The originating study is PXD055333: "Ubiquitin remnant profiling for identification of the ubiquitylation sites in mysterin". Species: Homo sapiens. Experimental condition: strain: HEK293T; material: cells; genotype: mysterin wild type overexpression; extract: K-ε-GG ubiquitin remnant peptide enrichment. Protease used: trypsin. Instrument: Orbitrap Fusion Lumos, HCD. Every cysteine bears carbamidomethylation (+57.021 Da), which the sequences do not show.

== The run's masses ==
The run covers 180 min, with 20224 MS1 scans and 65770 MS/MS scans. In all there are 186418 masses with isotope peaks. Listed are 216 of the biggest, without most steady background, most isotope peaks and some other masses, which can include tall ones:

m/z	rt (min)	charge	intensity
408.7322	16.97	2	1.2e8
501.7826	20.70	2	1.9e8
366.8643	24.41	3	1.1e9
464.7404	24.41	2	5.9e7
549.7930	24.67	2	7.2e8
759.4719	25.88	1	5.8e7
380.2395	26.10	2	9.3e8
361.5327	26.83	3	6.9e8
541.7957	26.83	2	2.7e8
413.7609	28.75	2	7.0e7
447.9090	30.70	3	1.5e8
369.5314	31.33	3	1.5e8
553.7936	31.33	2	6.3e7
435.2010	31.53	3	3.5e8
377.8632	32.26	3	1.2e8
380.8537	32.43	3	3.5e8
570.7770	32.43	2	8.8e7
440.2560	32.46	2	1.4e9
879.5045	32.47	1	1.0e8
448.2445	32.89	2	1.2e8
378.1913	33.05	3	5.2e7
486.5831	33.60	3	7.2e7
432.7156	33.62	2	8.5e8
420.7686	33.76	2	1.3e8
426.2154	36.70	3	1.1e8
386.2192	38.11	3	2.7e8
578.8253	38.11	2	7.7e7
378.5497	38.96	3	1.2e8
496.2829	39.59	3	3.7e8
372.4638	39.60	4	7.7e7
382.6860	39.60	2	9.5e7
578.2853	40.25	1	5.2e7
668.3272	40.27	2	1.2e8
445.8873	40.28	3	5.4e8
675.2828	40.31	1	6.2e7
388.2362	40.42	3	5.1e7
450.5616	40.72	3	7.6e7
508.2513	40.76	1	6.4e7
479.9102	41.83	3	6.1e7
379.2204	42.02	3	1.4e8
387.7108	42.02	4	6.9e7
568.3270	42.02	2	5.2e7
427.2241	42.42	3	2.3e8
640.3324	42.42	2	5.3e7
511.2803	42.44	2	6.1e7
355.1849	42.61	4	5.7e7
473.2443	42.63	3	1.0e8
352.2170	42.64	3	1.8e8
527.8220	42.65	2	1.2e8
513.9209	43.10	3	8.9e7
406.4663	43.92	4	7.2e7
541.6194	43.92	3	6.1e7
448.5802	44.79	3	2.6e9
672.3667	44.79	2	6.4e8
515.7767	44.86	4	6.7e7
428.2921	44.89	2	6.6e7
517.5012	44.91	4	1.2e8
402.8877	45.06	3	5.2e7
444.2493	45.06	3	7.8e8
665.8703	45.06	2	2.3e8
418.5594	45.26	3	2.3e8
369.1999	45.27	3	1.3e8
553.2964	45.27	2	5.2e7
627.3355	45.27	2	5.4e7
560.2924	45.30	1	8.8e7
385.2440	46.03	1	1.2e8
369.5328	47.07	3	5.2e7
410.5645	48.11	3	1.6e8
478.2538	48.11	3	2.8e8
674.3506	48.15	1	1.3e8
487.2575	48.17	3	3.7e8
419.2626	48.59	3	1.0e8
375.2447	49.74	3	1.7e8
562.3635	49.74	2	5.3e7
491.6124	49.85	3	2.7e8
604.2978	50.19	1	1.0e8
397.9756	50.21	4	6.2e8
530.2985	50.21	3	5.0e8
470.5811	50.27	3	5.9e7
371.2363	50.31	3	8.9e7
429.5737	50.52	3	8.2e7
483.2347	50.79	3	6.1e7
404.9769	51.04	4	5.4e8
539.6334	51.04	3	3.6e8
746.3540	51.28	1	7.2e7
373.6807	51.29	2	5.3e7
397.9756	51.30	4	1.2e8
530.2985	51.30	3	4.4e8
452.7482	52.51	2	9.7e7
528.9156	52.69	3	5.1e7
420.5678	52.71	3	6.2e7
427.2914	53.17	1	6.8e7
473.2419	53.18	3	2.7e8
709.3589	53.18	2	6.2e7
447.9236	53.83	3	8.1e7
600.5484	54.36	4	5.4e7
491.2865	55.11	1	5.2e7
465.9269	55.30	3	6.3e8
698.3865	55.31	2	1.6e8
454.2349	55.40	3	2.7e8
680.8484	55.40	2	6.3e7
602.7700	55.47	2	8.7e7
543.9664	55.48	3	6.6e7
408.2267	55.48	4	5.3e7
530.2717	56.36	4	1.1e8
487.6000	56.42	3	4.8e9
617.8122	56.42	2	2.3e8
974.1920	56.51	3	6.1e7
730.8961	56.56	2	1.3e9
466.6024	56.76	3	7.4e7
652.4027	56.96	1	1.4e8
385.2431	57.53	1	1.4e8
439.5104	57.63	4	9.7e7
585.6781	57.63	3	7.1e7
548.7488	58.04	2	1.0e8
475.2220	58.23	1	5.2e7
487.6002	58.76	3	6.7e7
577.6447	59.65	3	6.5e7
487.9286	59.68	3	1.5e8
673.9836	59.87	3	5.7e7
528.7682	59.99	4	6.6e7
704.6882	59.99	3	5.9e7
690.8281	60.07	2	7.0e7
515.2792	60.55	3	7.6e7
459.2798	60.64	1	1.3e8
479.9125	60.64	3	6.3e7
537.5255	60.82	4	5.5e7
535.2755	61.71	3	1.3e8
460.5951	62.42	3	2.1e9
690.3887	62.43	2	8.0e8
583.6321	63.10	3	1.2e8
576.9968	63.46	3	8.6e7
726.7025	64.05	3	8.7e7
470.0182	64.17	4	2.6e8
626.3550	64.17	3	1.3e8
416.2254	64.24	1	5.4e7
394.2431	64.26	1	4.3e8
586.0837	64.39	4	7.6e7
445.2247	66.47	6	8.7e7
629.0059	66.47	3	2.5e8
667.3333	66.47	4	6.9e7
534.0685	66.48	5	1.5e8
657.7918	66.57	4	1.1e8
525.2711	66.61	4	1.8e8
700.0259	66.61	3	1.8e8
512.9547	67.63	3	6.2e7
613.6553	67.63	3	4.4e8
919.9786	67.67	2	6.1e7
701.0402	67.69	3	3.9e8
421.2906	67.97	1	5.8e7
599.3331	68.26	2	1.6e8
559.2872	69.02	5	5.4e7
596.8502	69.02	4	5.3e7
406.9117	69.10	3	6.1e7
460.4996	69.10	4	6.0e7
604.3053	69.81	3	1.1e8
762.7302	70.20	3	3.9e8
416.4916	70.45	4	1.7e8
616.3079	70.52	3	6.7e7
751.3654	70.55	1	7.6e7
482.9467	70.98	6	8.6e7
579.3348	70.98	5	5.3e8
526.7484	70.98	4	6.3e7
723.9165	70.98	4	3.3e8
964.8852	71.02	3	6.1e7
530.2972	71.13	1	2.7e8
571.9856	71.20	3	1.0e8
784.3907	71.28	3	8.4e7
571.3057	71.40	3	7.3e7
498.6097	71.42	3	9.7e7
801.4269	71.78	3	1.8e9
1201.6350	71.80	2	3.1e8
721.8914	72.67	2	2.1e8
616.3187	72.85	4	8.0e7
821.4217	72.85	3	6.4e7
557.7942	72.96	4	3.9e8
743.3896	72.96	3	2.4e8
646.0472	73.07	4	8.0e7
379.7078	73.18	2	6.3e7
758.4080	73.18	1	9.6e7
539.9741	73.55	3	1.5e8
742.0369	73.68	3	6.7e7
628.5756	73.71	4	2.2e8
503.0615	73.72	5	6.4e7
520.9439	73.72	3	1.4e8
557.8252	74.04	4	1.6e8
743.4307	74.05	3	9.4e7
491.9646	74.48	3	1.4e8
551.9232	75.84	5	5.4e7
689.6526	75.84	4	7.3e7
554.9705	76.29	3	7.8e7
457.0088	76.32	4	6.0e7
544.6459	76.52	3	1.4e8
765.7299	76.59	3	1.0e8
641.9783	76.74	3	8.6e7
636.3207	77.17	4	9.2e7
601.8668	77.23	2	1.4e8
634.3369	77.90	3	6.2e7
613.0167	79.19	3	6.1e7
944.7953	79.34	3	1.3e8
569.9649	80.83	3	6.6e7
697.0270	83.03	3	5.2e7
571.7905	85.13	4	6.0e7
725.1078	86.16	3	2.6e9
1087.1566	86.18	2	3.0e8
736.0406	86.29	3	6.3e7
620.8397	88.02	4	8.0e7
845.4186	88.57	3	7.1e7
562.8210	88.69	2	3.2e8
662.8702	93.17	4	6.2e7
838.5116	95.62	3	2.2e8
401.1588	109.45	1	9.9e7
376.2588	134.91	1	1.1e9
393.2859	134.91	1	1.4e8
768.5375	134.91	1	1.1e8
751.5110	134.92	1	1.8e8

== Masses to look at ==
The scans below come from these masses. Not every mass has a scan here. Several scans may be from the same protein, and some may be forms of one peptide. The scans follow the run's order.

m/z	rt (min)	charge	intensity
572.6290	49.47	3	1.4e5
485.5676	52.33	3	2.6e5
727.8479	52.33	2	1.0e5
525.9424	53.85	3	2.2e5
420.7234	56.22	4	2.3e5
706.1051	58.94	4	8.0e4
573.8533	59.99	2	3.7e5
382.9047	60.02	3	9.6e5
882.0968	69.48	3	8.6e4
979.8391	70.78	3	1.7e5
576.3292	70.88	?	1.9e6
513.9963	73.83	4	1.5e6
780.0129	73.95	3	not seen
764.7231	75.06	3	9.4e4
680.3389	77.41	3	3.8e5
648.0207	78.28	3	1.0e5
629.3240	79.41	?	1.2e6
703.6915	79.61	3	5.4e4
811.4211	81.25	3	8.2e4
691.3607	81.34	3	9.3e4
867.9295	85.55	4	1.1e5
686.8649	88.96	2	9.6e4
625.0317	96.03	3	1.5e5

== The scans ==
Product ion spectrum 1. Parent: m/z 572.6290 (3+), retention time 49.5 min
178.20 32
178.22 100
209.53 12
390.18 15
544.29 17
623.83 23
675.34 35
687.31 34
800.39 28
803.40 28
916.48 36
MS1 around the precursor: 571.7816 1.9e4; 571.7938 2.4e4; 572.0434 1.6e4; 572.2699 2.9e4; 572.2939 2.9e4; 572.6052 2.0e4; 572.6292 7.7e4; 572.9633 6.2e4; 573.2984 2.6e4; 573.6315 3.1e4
Peptide call: HAEYSVILQEK(gg)ER - 90%
Fragment matches:
178.20 32 ?
178.22 100 ?
209.53 12 ?
390.18 15 ?
544.29 17 ?
623.83 23 ?
675.34 35 y4
687.31 34 b6
800.39 28 b7
803.40 28 y5
916.48 36 y6

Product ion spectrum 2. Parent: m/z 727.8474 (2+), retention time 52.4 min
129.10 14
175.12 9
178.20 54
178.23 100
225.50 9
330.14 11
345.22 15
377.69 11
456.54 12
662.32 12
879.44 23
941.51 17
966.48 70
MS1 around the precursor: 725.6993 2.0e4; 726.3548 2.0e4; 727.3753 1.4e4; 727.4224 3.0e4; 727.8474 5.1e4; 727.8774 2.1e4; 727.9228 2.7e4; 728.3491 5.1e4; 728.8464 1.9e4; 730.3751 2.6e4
Peptide call: DMK(gg)SCQFVAVR - 90%
Fragment matches:
129.10 14 ?
175.12 9 y1
178.20 54 ?
178.23 100 ?
225.50 9 ?
330.14 11 ?
345.22 15 y3
377.69 11 ?
456.54 12 ?
662.32 12 ?
879.44 23 y7
941.51 17 ?
966.48 70 y8

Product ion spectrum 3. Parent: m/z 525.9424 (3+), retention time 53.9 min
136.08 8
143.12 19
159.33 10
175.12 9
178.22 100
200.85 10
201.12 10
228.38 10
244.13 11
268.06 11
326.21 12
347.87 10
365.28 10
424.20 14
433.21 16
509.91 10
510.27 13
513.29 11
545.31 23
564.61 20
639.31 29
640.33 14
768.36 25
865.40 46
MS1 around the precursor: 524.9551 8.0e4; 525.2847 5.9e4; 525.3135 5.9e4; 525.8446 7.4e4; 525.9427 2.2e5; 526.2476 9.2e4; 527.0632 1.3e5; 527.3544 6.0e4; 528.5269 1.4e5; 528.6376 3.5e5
Peptide call: QIK(gg)NLPEETFSR - 90%
Fragment matches:
136.08 8 ?
143.12 19 ?
159.33 10 ?
175.12 9 y1
178.22 100 ?
200.85 10 ?
201.12 10 ?
228.38 10 ?
244.13 11 ?
268.06 11 ?
326.21 12 ?
347.87 10 ?
365.28 10 ?
424.20 14 y7-H2O++
433.21 16 y7++
509.91 10 ?
510.27 13 y4
513.29 11 ?
545.31 23 ?
564.61 20 ?
639.31 29 y5
640.33 14 ?
768.36 25 y6
865.40 46 y7

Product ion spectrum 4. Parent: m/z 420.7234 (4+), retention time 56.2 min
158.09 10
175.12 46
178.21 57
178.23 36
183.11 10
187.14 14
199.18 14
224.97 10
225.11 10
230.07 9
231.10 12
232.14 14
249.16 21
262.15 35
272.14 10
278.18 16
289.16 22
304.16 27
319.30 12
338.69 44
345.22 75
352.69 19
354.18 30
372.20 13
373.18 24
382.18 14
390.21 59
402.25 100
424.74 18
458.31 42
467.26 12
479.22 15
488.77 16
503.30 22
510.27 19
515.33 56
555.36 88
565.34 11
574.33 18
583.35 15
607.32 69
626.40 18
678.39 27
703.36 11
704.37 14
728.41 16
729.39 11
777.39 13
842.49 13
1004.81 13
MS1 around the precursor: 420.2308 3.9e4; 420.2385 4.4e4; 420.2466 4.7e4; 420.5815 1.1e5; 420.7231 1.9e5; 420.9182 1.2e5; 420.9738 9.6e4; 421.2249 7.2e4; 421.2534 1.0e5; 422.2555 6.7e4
Peptide call: K(gg)SGKDFVTEALQSR - 60%; alternatively KSGK(gg)DFVTEALQSR - 40%
These differ only in where the modification sits.
Fragment matches, assuming the first:
158.09 10 y1-NH3
175.12 46 y1
178.21 57 ?
178.23 36 ?
183.11 10 ?
187.14 14 ?
199.18 14 ?
224.97 10 ?
225.11 10 ?
230.07 9 ?
231.10 12 ?
232.14 14 ?
249.16 21 ?
262.15 35 y2
272.14 10 ?
278.18 16 ?
289.16 22 ?
304.16 27 ?
319.30 12 ?
338.69 44 ?
345.22 75 ?
352.69 19 ?
354.18 30 ?
372.20 13 y3-H2O
373.18 24 y3-NH3
382.18 14 ?
390.21 59 y3
402.25 100 ?
424.74 18 ?
458.31 42 ?
467.26 12 ?
479.22 15 ?
488.77 16 ?
503.30 22 y4
510.27 19 ?
515.33 56 ?
555.36 88 ?
565.34 11 ?
574.33 18 y5
583.35 15 ?
607.32 69 ?
626.40 18 ?
678.39 27 ?
703.36 11 y6
704.37 14 ?
728.41 16 ?
729.39 11 ?
777.39 13 b6
842.49 13 ?
1004.81 13 ?

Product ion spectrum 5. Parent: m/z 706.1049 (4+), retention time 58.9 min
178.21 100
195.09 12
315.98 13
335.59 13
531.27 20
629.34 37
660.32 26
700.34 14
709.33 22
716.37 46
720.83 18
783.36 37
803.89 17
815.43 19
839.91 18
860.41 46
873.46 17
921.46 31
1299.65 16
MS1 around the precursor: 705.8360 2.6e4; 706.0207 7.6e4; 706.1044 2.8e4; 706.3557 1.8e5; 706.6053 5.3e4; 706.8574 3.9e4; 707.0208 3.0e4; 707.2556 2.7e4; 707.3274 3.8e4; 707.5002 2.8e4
Peptide call: GHAGNPRDPTDEGIFISK(gg)VSPTGAAGR - 60%; alternatively something else - 40%
Fragment matches:
178.21 100 ?
195.09 12 b2
315.98 13 ?
335.59 13 ?
531.27 20 ?
629.34 37 y7
660.32 26 ?
700.34 14 ?
709.33 22 b14++
716.37 46 y8
720.83 18 ?
783.36 37 ?
803.89 17 ?
815.43 19 y9
839.91 18 ?
860.41 46 ?
873.46 17 ?
921.46 31 ?
1299.65 16 ?

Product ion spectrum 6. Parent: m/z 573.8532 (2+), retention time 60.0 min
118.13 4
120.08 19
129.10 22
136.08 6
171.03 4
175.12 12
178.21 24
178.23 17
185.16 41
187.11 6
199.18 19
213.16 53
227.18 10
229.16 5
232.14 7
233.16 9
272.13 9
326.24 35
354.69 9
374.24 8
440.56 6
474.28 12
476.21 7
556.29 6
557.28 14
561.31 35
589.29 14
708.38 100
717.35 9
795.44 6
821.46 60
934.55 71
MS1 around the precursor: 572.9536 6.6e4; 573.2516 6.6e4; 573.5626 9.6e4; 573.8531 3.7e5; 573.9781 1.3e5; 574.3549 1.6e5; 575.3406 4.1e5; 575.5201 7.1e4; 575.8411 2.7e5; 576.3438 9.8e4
Peptide call: LVLLFSGK(gg)R - 99%
Fragment matches:
118.13 4 ?
120.08 19 imm(F)
129.10 22 ?
136.08 6 ?
171.03 4 ?
175.12 12 y1
178.21 24 ?
178.23 17 ?
185.16 41 a2
187.11 6 ?
199.18 19 internal LL-CO
213.16 53 b2
227.18 10 internal LL
229.16 5 ?
232.14 7 ?
233.16 9 ?
272.13 9 ?
326.24 35 b3
354.69 9 y5++
374.24 8 internal LLF
440.56 6 ?
474.28 12 y3
476.21 7 ?
556.29 6 ?
557.28 14 ?
561.31 35 y4
589.29 14 ?
708.38 100 y5
717.35 9 ?
795.44 6 ?
821.46 60 y6
934.55 71 y7

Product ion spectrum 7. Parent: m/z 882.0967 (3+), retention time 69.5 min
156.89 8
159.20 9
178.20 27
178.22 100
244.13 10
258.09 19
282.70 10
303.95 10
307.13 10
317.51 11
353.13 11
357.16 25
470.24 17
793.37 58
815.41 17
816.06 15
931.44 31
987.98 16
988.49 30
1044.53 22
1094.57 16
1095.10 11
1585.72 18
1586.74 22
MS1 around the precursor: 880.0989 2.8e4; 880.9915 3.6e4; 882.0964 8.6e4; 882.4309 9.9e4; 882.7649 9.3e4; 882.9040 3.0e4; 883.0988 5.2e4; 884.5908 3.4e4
Peptide call: EAPCVLIYIPDGHTKEMPTSGSK(gg) - 40%; alternatively EAPCVLIYIPDGHTK(gg)EMPTSGSK - 20%; alternatively something else - 40%
These differ only in where the modification sits.
Fragment matches, assuming the first:
156.89 8 ?
159.20 9 ?
178.20 27 ?
178.22 100 ?
244.13 10 y1-NH3
258.09 19 ?
282.70 10 ?
303.95 10 ?
307.13 10 ?
317.51 11 ?
353.13 11 ?
357.16 25 internal PCV
470.24 17 ?
793.37 58 y14++
815.41 17 ?
816.06 15 ?
931.44 31 y16++
987.98 16 y17++
988.49 30 y17++ iso1
1044.53 22 y18++
1094.57 16 ?
1095.10 11 ?
1585.72 18 y14
1586.74 22 y14 iso1

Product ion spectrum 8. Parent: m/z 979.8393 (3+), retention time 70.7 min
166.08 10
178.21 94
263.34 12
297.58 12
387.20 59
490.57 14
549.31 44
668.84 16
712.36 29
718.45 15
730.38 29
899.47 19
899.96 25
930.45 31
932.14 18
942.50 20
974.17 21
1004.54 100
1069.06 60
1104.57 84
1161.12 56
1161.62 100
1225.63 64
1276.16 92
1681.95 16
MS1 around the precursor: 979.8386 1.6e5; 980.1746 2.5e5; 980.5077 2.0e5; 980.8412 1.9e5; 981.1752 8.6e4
Peptide call: SGK(gg)TELAEPIAIRPTSETVMYPAYAK - 90%
Fragment matches:
166.08 10 ?
178.21 94 ?
263.34 12 ?
297.58 12 ?
387.20 59 b3
490.57 14 ?
549.31 44 y5
668.84 16 ?
712.36 29 y6
718.45 15 ?
730.38 29 b6
899.47 19 y16++
899.96 25 y16++ iso1
930.45 31 b8
932.14 18 ?
942.50 20 ?
974.17 21 precursor-NH3+++
1004.54 100 y18++
1069.06 60 y19++
1104.57 84 y20++
1161.12 56 y21++
1161.62 100 y21++ iso1
1225.63 64 y22++
1276.16 92 y23++
1681.95 16 ?

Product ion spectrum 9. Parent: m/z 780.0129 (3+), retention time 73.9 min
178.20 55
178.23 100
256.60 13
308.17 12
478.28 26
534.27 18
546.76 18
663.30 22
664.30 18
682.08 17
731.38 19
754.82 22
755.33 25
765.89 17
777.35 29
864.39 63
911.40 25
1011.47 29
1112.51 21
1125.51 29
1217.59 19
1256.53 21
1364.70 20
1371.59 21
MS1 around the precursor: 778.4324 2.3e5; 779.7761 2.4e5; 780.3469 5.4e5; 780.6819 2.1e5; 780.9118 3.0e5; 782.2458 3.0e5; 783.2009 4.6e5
Peptide call: (pyro)-QYK(gg)EAIHDMNFSNEDMIR - 99%
Fragment matches:
178.20 55 ?
178.23 100 ?
256.60 13 ?
308.17 12 ?
478.28 26 ?
534.27 18 y4
546.76 18 ?
663.30 22 y5
664.30 18 b10++
682.08 17 ?
731.38 19 ?
754.82 22 y12++
755.33 25 y12++ iso1
765.89 17 ?
777.35 29 y6
864.39 63 y7
911.40 25 y15++
1011.47 29 y8
1112.51 21 ?
1125.51 29 y9
1217.59 19 ?
1256.53 21 y10
1364.70 20 ?
1371.59 21 y11

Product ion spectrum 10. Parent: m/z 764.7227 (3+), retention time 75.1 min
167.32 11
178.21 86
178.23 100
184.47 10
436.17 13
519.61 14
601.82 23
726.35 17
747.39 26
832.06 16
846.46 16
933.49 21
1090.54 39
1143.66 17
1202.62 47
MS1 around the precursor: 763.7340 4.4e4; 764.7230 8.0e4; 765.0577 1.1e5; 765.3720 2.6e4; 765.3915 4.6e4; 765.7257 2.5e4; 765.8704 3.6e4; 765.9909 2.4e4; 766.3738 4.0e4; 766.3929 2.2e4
Peptide call: GK(gg)LGVCFDVPTASVTEIQEK - 60%; alternatively something else - 40%
Fragment matches:
167.32 11 ?
178.21 86 ?
178.23 100 ?
184.47 10 ?
436.17 13 ?
519.61 14 ?
601.82 23 y11++
726.35 17 ?
747.39 26 y6
832.06 16 ?
846.46 16 y7
933.49 21 y8
1090.54 39 b9
1143.66 17 ?
1202.62 47 y11

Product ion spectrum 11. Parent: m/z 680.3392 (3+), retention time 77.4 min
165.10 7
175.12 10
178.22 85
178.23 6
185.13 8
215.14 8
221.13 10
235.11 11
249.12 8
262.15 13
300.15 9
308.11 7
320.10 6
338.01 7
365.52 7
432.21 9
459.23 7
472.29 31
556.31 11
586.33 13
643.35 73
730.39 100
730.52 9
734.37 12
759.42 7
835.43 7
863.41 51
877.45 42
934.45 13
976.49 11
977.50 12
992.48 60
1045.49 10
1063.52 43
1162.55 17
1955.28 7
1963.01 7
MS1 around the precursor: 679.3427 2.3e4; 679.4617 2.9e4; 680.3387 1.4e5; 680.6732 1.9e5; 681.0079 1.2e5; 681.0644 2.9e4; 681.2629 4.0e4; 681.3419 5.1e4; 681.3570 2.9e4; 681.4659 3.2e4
Peptide call: FCK(gg)ALEIADFSGNPLSR - 99%
Fragment matches:
165.10 7 ?
175.12 10 y1
178.22 85 ?
178.23 6 ?
185.13 8 internal AL
215.14 8 ?
221.13 10 ?
235.11 11 internal FS
249.12 8 ?
262.15 13 y2
300.15 9 internal IAD
308.11 7 b2
320.10 6 ?
338.01 7 ?
365.52 7 ?
432.21 9 b6++
459.23 7 ?
472.29 31 y4
556.31 11 internal K(gg)ALE
586.33 13 y5
643.35 73 y6
730.39 100 y7
730.52 9 ?
734.37 12 b5
759.42 7 ?
835.43 7 ?
863.41 51 b6
877.45 42 y8
934.45 13 ?
976.49 11 b7
977.50 12 b7 iso1
992.48 60 y9
1045.49 10 ?
1063.52 43 y10
1162.55 17 b9
1955.28 7 ?
1963.01 7 ?

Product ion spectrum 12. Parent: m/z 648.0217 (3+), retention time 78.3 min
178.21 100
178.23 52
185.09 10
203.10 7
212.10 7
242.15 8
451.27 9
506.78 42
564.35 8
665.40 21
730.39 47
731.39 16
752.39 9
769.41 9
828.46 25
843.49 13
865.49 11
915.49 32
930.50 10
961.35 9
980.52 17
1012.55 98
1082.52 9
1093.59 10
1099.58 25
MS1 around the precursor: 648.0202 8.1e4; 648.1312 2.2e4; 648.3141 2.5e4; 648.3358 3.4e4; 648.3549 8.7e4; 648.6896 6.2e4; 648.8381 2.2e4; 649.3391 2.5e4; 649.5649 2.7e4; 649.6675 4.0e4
Peptide call: MK(gg)SVGILSPSYTLLYR - 99%
Fragment matches:
178.21 100 ?
178.23 52 ?
185.09 10 internal SP
203.10 7 ?
212.10 7 ?
242.15 8 ?
451.27 9 y3
506.78 42 y8++
564.35 8 y4
665.40 21 y5
730.39 47 b6
731.39 16 ?
752.39 9 ?
769.41 9 ?
828.46 25 y6
843.49 13 ?
865.49 11 ?
915.49 32 y7
930.50 10 b8
961.35 9 ?
980.52 17 ?
1012.55 98 y8
1082.52 9 ?
1093.59 10 ?
1099.58 25 y9

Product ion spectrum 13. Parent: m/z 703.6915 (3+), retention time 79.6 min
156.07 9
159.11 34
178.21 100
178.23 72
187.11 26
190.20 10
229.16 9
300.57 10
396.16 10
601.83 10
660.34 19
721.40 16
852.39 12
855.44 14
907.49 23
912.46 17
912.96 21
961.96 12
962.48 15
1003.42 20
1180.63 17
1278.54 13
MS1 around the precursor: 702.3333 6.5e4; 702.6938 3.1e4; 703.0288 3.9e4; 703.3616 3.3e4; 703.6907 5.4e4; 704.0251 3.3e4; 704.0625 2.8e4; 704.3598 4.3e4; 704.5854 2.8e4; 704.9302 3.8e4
Peptide call: SVVNMEWDKIWAFNK(gg)K - 85%; alternatively SVVNMEWDKIWAFNKK(gg) - 5%
These differ only in where the modification sits.
Fragment matches, assuming the first:
156.07 9 ?
159.11 34 a2
178.21 100 ?
178.23 72 ?
187.11 26 b2
190.20 10 ?
229.16 9 ?
300.57 10 ?
396.16 10 ?
601.83 10 ?
660.34 19 ?
721.40 16 y5
852.39 12 b14-NH3++
855.44 14 y12++
907.49 23 y6
912.46 17 y13++
912.96 21 y13++ iso1
961.96 12 ?
962.48 15 ?
1003.42 20 ?
1180.63 17 ?
1278.54 13 ?

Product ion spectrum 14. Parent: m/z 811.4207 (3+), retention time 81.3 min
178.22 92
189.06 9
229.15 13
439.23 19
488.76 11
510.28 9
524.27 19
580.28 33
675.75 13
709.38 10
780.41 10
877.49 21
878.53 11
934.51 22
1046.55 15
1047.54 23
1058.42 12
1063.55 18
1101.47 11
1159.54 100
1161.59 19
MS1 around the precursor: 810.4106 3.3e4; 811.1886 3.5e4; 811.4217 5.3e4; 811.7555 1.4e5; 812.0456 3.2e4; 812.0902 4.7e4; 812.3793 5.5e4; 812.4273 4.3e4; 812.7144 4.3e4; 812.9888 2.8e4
Peptide call: TK(gg)VSSYPVALIPGQFQEYYK - 60%; alternatively something else - 40%
Fragment matches:
178.22 92 ?
189.06 9 ?
229.15 13 ?
439.23 19 b7++
488.76 11 b8++
510.28 9 ?
524.27 19 b9++
580.28 33 y9++
675.75 13 ?
709.38 10 ?
780.41 10 ?
877.49 21 ?
878.53 11 ?
934.51 22 ?
1046.55 15 ?
1047.54 23 b9
1058.42 12 ?
1063.55 18 ?
1101.47 11 ?
1159.54 100 y9
1161.59 19 ?

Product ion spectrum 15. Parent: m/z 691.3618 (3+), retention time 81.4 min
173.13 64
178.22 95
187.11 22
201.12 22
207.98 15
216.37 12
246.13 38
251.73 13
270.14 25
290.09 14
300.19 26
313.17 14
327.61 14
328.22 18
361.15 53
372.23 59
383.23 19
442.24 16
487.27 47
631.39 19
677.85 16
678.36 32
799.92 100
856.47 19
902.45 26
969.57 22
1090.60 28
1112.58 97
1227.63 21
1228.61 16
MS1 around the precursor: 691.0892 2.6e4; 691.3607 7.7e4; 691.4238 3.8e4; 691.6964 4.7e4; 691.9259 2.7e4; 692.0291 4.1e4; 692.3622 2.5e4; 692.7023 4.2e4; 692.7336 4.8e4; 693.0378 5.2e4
Peptide call: SLCIPFK(gg)PLCELQPGAK - 90%
Fragment matches:
173.13 64 a2
178.22 95 ?
187.11 22 ?
201.12 22 b2
207.98 15 ?
216.37 12 ?
246.13 38 ?
251.73 13 ?
270.14 25 ?
290.09 14 ?
300.19 26 ?
313.17 14 ?
327.61 14 ?
328.22 18 ?
361.15 53 b3
372.23 59 y4
383.23 19 ?
442.24 16 ?
487.27 47 internal PFK(gg)
631.39 19 ?
677.85 16 y11++
678.36 32 ?
799.92 100 y13++
856.47 19 y14++
902.45 26 y8
969.57 22 ?
1090.60 28 ?
1112.58 97 y10
1227.63 21 ?
1228.61 16 ?

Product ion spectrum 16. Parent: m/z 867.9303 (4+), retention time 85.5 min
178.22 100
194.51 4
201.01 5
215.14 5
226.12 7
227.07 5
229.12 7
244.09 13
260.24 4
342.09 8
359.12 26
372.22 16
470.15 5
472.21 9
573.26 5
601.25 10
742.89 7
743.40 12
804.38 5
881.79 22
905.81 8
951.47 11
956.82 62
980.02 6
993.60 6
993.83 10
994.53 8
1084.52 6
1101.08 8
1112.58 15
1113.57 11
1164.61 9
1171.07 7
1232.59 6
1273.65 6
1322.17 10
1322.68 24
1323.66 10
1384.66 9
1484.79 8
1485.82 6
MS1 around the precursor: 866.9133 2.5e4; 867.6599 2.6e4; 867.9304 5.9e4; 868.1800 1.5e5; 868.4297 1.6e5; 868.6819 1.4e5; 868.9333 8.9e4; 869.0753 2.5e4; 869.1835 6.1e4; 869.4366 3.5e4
Peptide call: DQDLEPGAPSMGAK(gg)SLCIPFKPLCELQPGAK - 85%; alternatively something else - 15%
Fragment matches:
178.22 100 ?
194.51 4 ?
201.01 5 ?
215.14 5 ?
226.12 7 internal QP
227.07 5 b2-NH3
229.12 7 internal DL
244.09 13 b2
260.24 4 ?
342.09 8 b3-NH3
359.12 26 b3
372.22 16 y4
470.15 5 ?
472.21 9 b4
573.26 5 ?
601.25 10 b5
742.89 7 y13++
743.40 12 ?
804.38 5 ?
881.79 22 y23+++
905.81 8 ?
951.47 11 ?
956.82 62 y26+++
980.02 6 ?
993.60 6 ?
993.83 10 ?
994.53 8 ?
1084.52 6 b29+++
1101.08 8 ?
1112.58 15 y10
1113.57 11 ?
1164.61 9 y20++
1171.07 7 ?
1232.59 6 ?
1273.65 6 y22++
1322.17 10 y23++
1322.68 24 y23++ iso1
1323.66 10 ?
1384.66 9 ?
1484.79 8 y13
1485.82 6 ?

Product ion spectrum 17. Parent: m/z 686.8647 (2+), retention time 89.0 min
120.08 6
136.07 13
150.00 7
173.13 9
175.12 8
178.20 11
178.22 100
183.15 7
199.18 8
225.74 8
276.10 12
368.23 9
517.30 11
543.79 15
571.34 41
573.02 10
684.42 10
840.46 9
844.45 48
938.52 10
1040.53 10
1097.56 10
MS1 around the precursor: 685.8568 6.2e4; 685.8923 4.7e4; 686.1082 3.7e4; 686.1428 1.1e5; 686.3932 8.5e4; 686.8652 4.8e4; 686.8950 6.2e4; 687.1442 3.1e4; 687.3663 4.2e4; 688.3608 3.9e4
Peptide call: (ac)-MLK(gg)CIPLWR - 99%
Fragment matches:
120.08 6 ?
136.07 13 ?
150.00 7 ?
173.13 9 ?
175.12 8 y1
178.20 11 ?
178.22 100 ?
183.15 7 ?
199.18 8 ?
225.74 8 ?
276.10 12 ?
368.23 9 ?
517.30 11 ?
543.79 15 y7++
571.34 41 y4
573.02 10 ?
684.42 10 y5
840.46 9 ?
844.45 48 y6
938.52 10 ?
1040.53 10 ?
1097.56 10 ?

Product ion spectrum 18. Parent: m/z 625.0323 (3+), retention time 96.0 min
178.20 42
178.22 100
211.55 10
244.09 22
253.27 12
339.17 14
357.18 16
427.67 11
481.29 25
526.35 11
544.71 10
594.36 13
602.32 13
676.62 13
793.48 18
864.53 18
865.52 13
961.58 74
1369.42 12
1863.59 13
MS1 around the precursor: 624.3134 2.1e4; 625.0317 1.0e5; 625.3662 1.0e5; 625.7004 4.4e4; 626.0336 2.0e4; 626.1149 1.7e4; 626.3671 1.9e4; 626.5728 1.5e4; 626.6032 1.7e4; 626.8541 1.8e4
Peptide call: ENLLK(gg)SLPASLSFLVK - 90%
Fragment matches:
178.20 42 ?
178.22 100 ?
211.55 10 ?
244.09 22 b2
253.27 12 ?
339.17 14 b3-H2O
357.18 16 b3
427.67 11 ?
481.29 25 y9++
526.35 11 ?
544.71 10 ?
594.36 13 ?
602.32 13 ?
676.62 13 ?
793.48 18 y7
864.53 18 y8
865.52 13 ?
961.58 74 y9
1369.42 12 ?
1863.59 13 ?

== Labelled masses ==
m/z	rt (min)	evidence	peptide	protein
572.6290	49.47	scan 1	HAEYSVILQEK(gg)ER	PHF10
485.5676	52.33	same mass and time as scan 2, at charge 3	DMK(gg)SCQFVAVR	EPRS1
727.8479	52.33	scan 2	DMK(gg)SCQFVAVR	EPRS1
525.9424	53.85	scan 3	QIK(gg)NLPEETFSR	HTT
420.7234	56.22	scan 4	K(gg)SGKDFVTEALQSR (site uncertain)	PMVK
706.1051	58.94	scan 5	GHAGNPRDPTDEGIFISK(gg)VSPTGAAGR (uncertain)	SCRIB, if the peptide is right
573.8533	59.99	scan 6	LVLLFSGK(gg)R	PMVK
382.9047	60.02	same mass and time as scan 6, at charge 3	LVLLFSGK(gg)R	PMVK
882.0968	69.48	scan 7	EAPCVLIYIPDGHTKEMPTSGSK(gg) (only a guess)	EPRS1, if the peptide is right
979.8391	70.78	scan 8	SGK(gg)TELAEPIAIRPTSETVMYPAYAK	EPRS1
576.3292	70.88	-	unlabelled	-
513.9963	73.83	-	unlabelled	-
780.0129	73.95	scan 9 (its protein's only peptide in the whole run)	(pyro)-QYK(gg)EAIHDMNFSNEDMIR	TCEAL2 (rests on one peptide)
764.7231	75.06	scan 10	GK(gg)LGVCFDVPTASVTEIQEK (uncertain)	DDX21, if the peptide is right
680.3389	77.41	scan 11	FCK(gg)ALEIADFSGNPLSR	SCRIB
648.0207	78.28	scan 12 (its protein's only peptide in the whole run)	MK(gg)SVGILSPSYTLLYR	DENND11 (rests on one peptide)
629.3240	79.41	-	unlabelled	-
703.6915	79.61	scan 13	SVVNMEWDKIWAFNK(gg)K (site uncertain)	EPRS1
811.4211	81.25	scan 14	TK(gg)VSSYPVALIPGQFQEYYK (uncertain)	PHF10, if the peptide is right
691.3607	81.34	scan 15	SLCIPFK(gg)PLCELQPGAK	EPRS1
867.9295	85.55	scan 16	DQDLEPGAPSMGAK(gg)SLCIPFKPLCELQPGAK	EPRS1
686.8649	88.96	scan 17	(ac)-MLK(gg)CIPLWR	SCRIB
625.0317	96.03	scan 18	ENLLK(gg)SLPASLSFLVK	SCRIB

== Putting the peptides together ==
- Scans 2, 8, 13, 15 and 16: 5 peptides of Bifunctional glutamate/proline--tRNA ligase (EPRS1, P07814). These scans cover residues 483-498, 1107-1132, 1373-1383 and 1464-1494 of its 1512 residues. Scan 7 may belong here too.
- Scans 4 and 6: 2 peptides of Phosphomevalonate kinase (PMVK, Q15126). These scans cover residues 10-32 of its 192 residues.
- Scans 11, 17 and 18: 3 peptides of Protein scribble homolog (SCRIB, Q14160). These scans cover residues 1-9, 103-119 and 160-175 of its 1655 residues. Scan 5 may belong here too.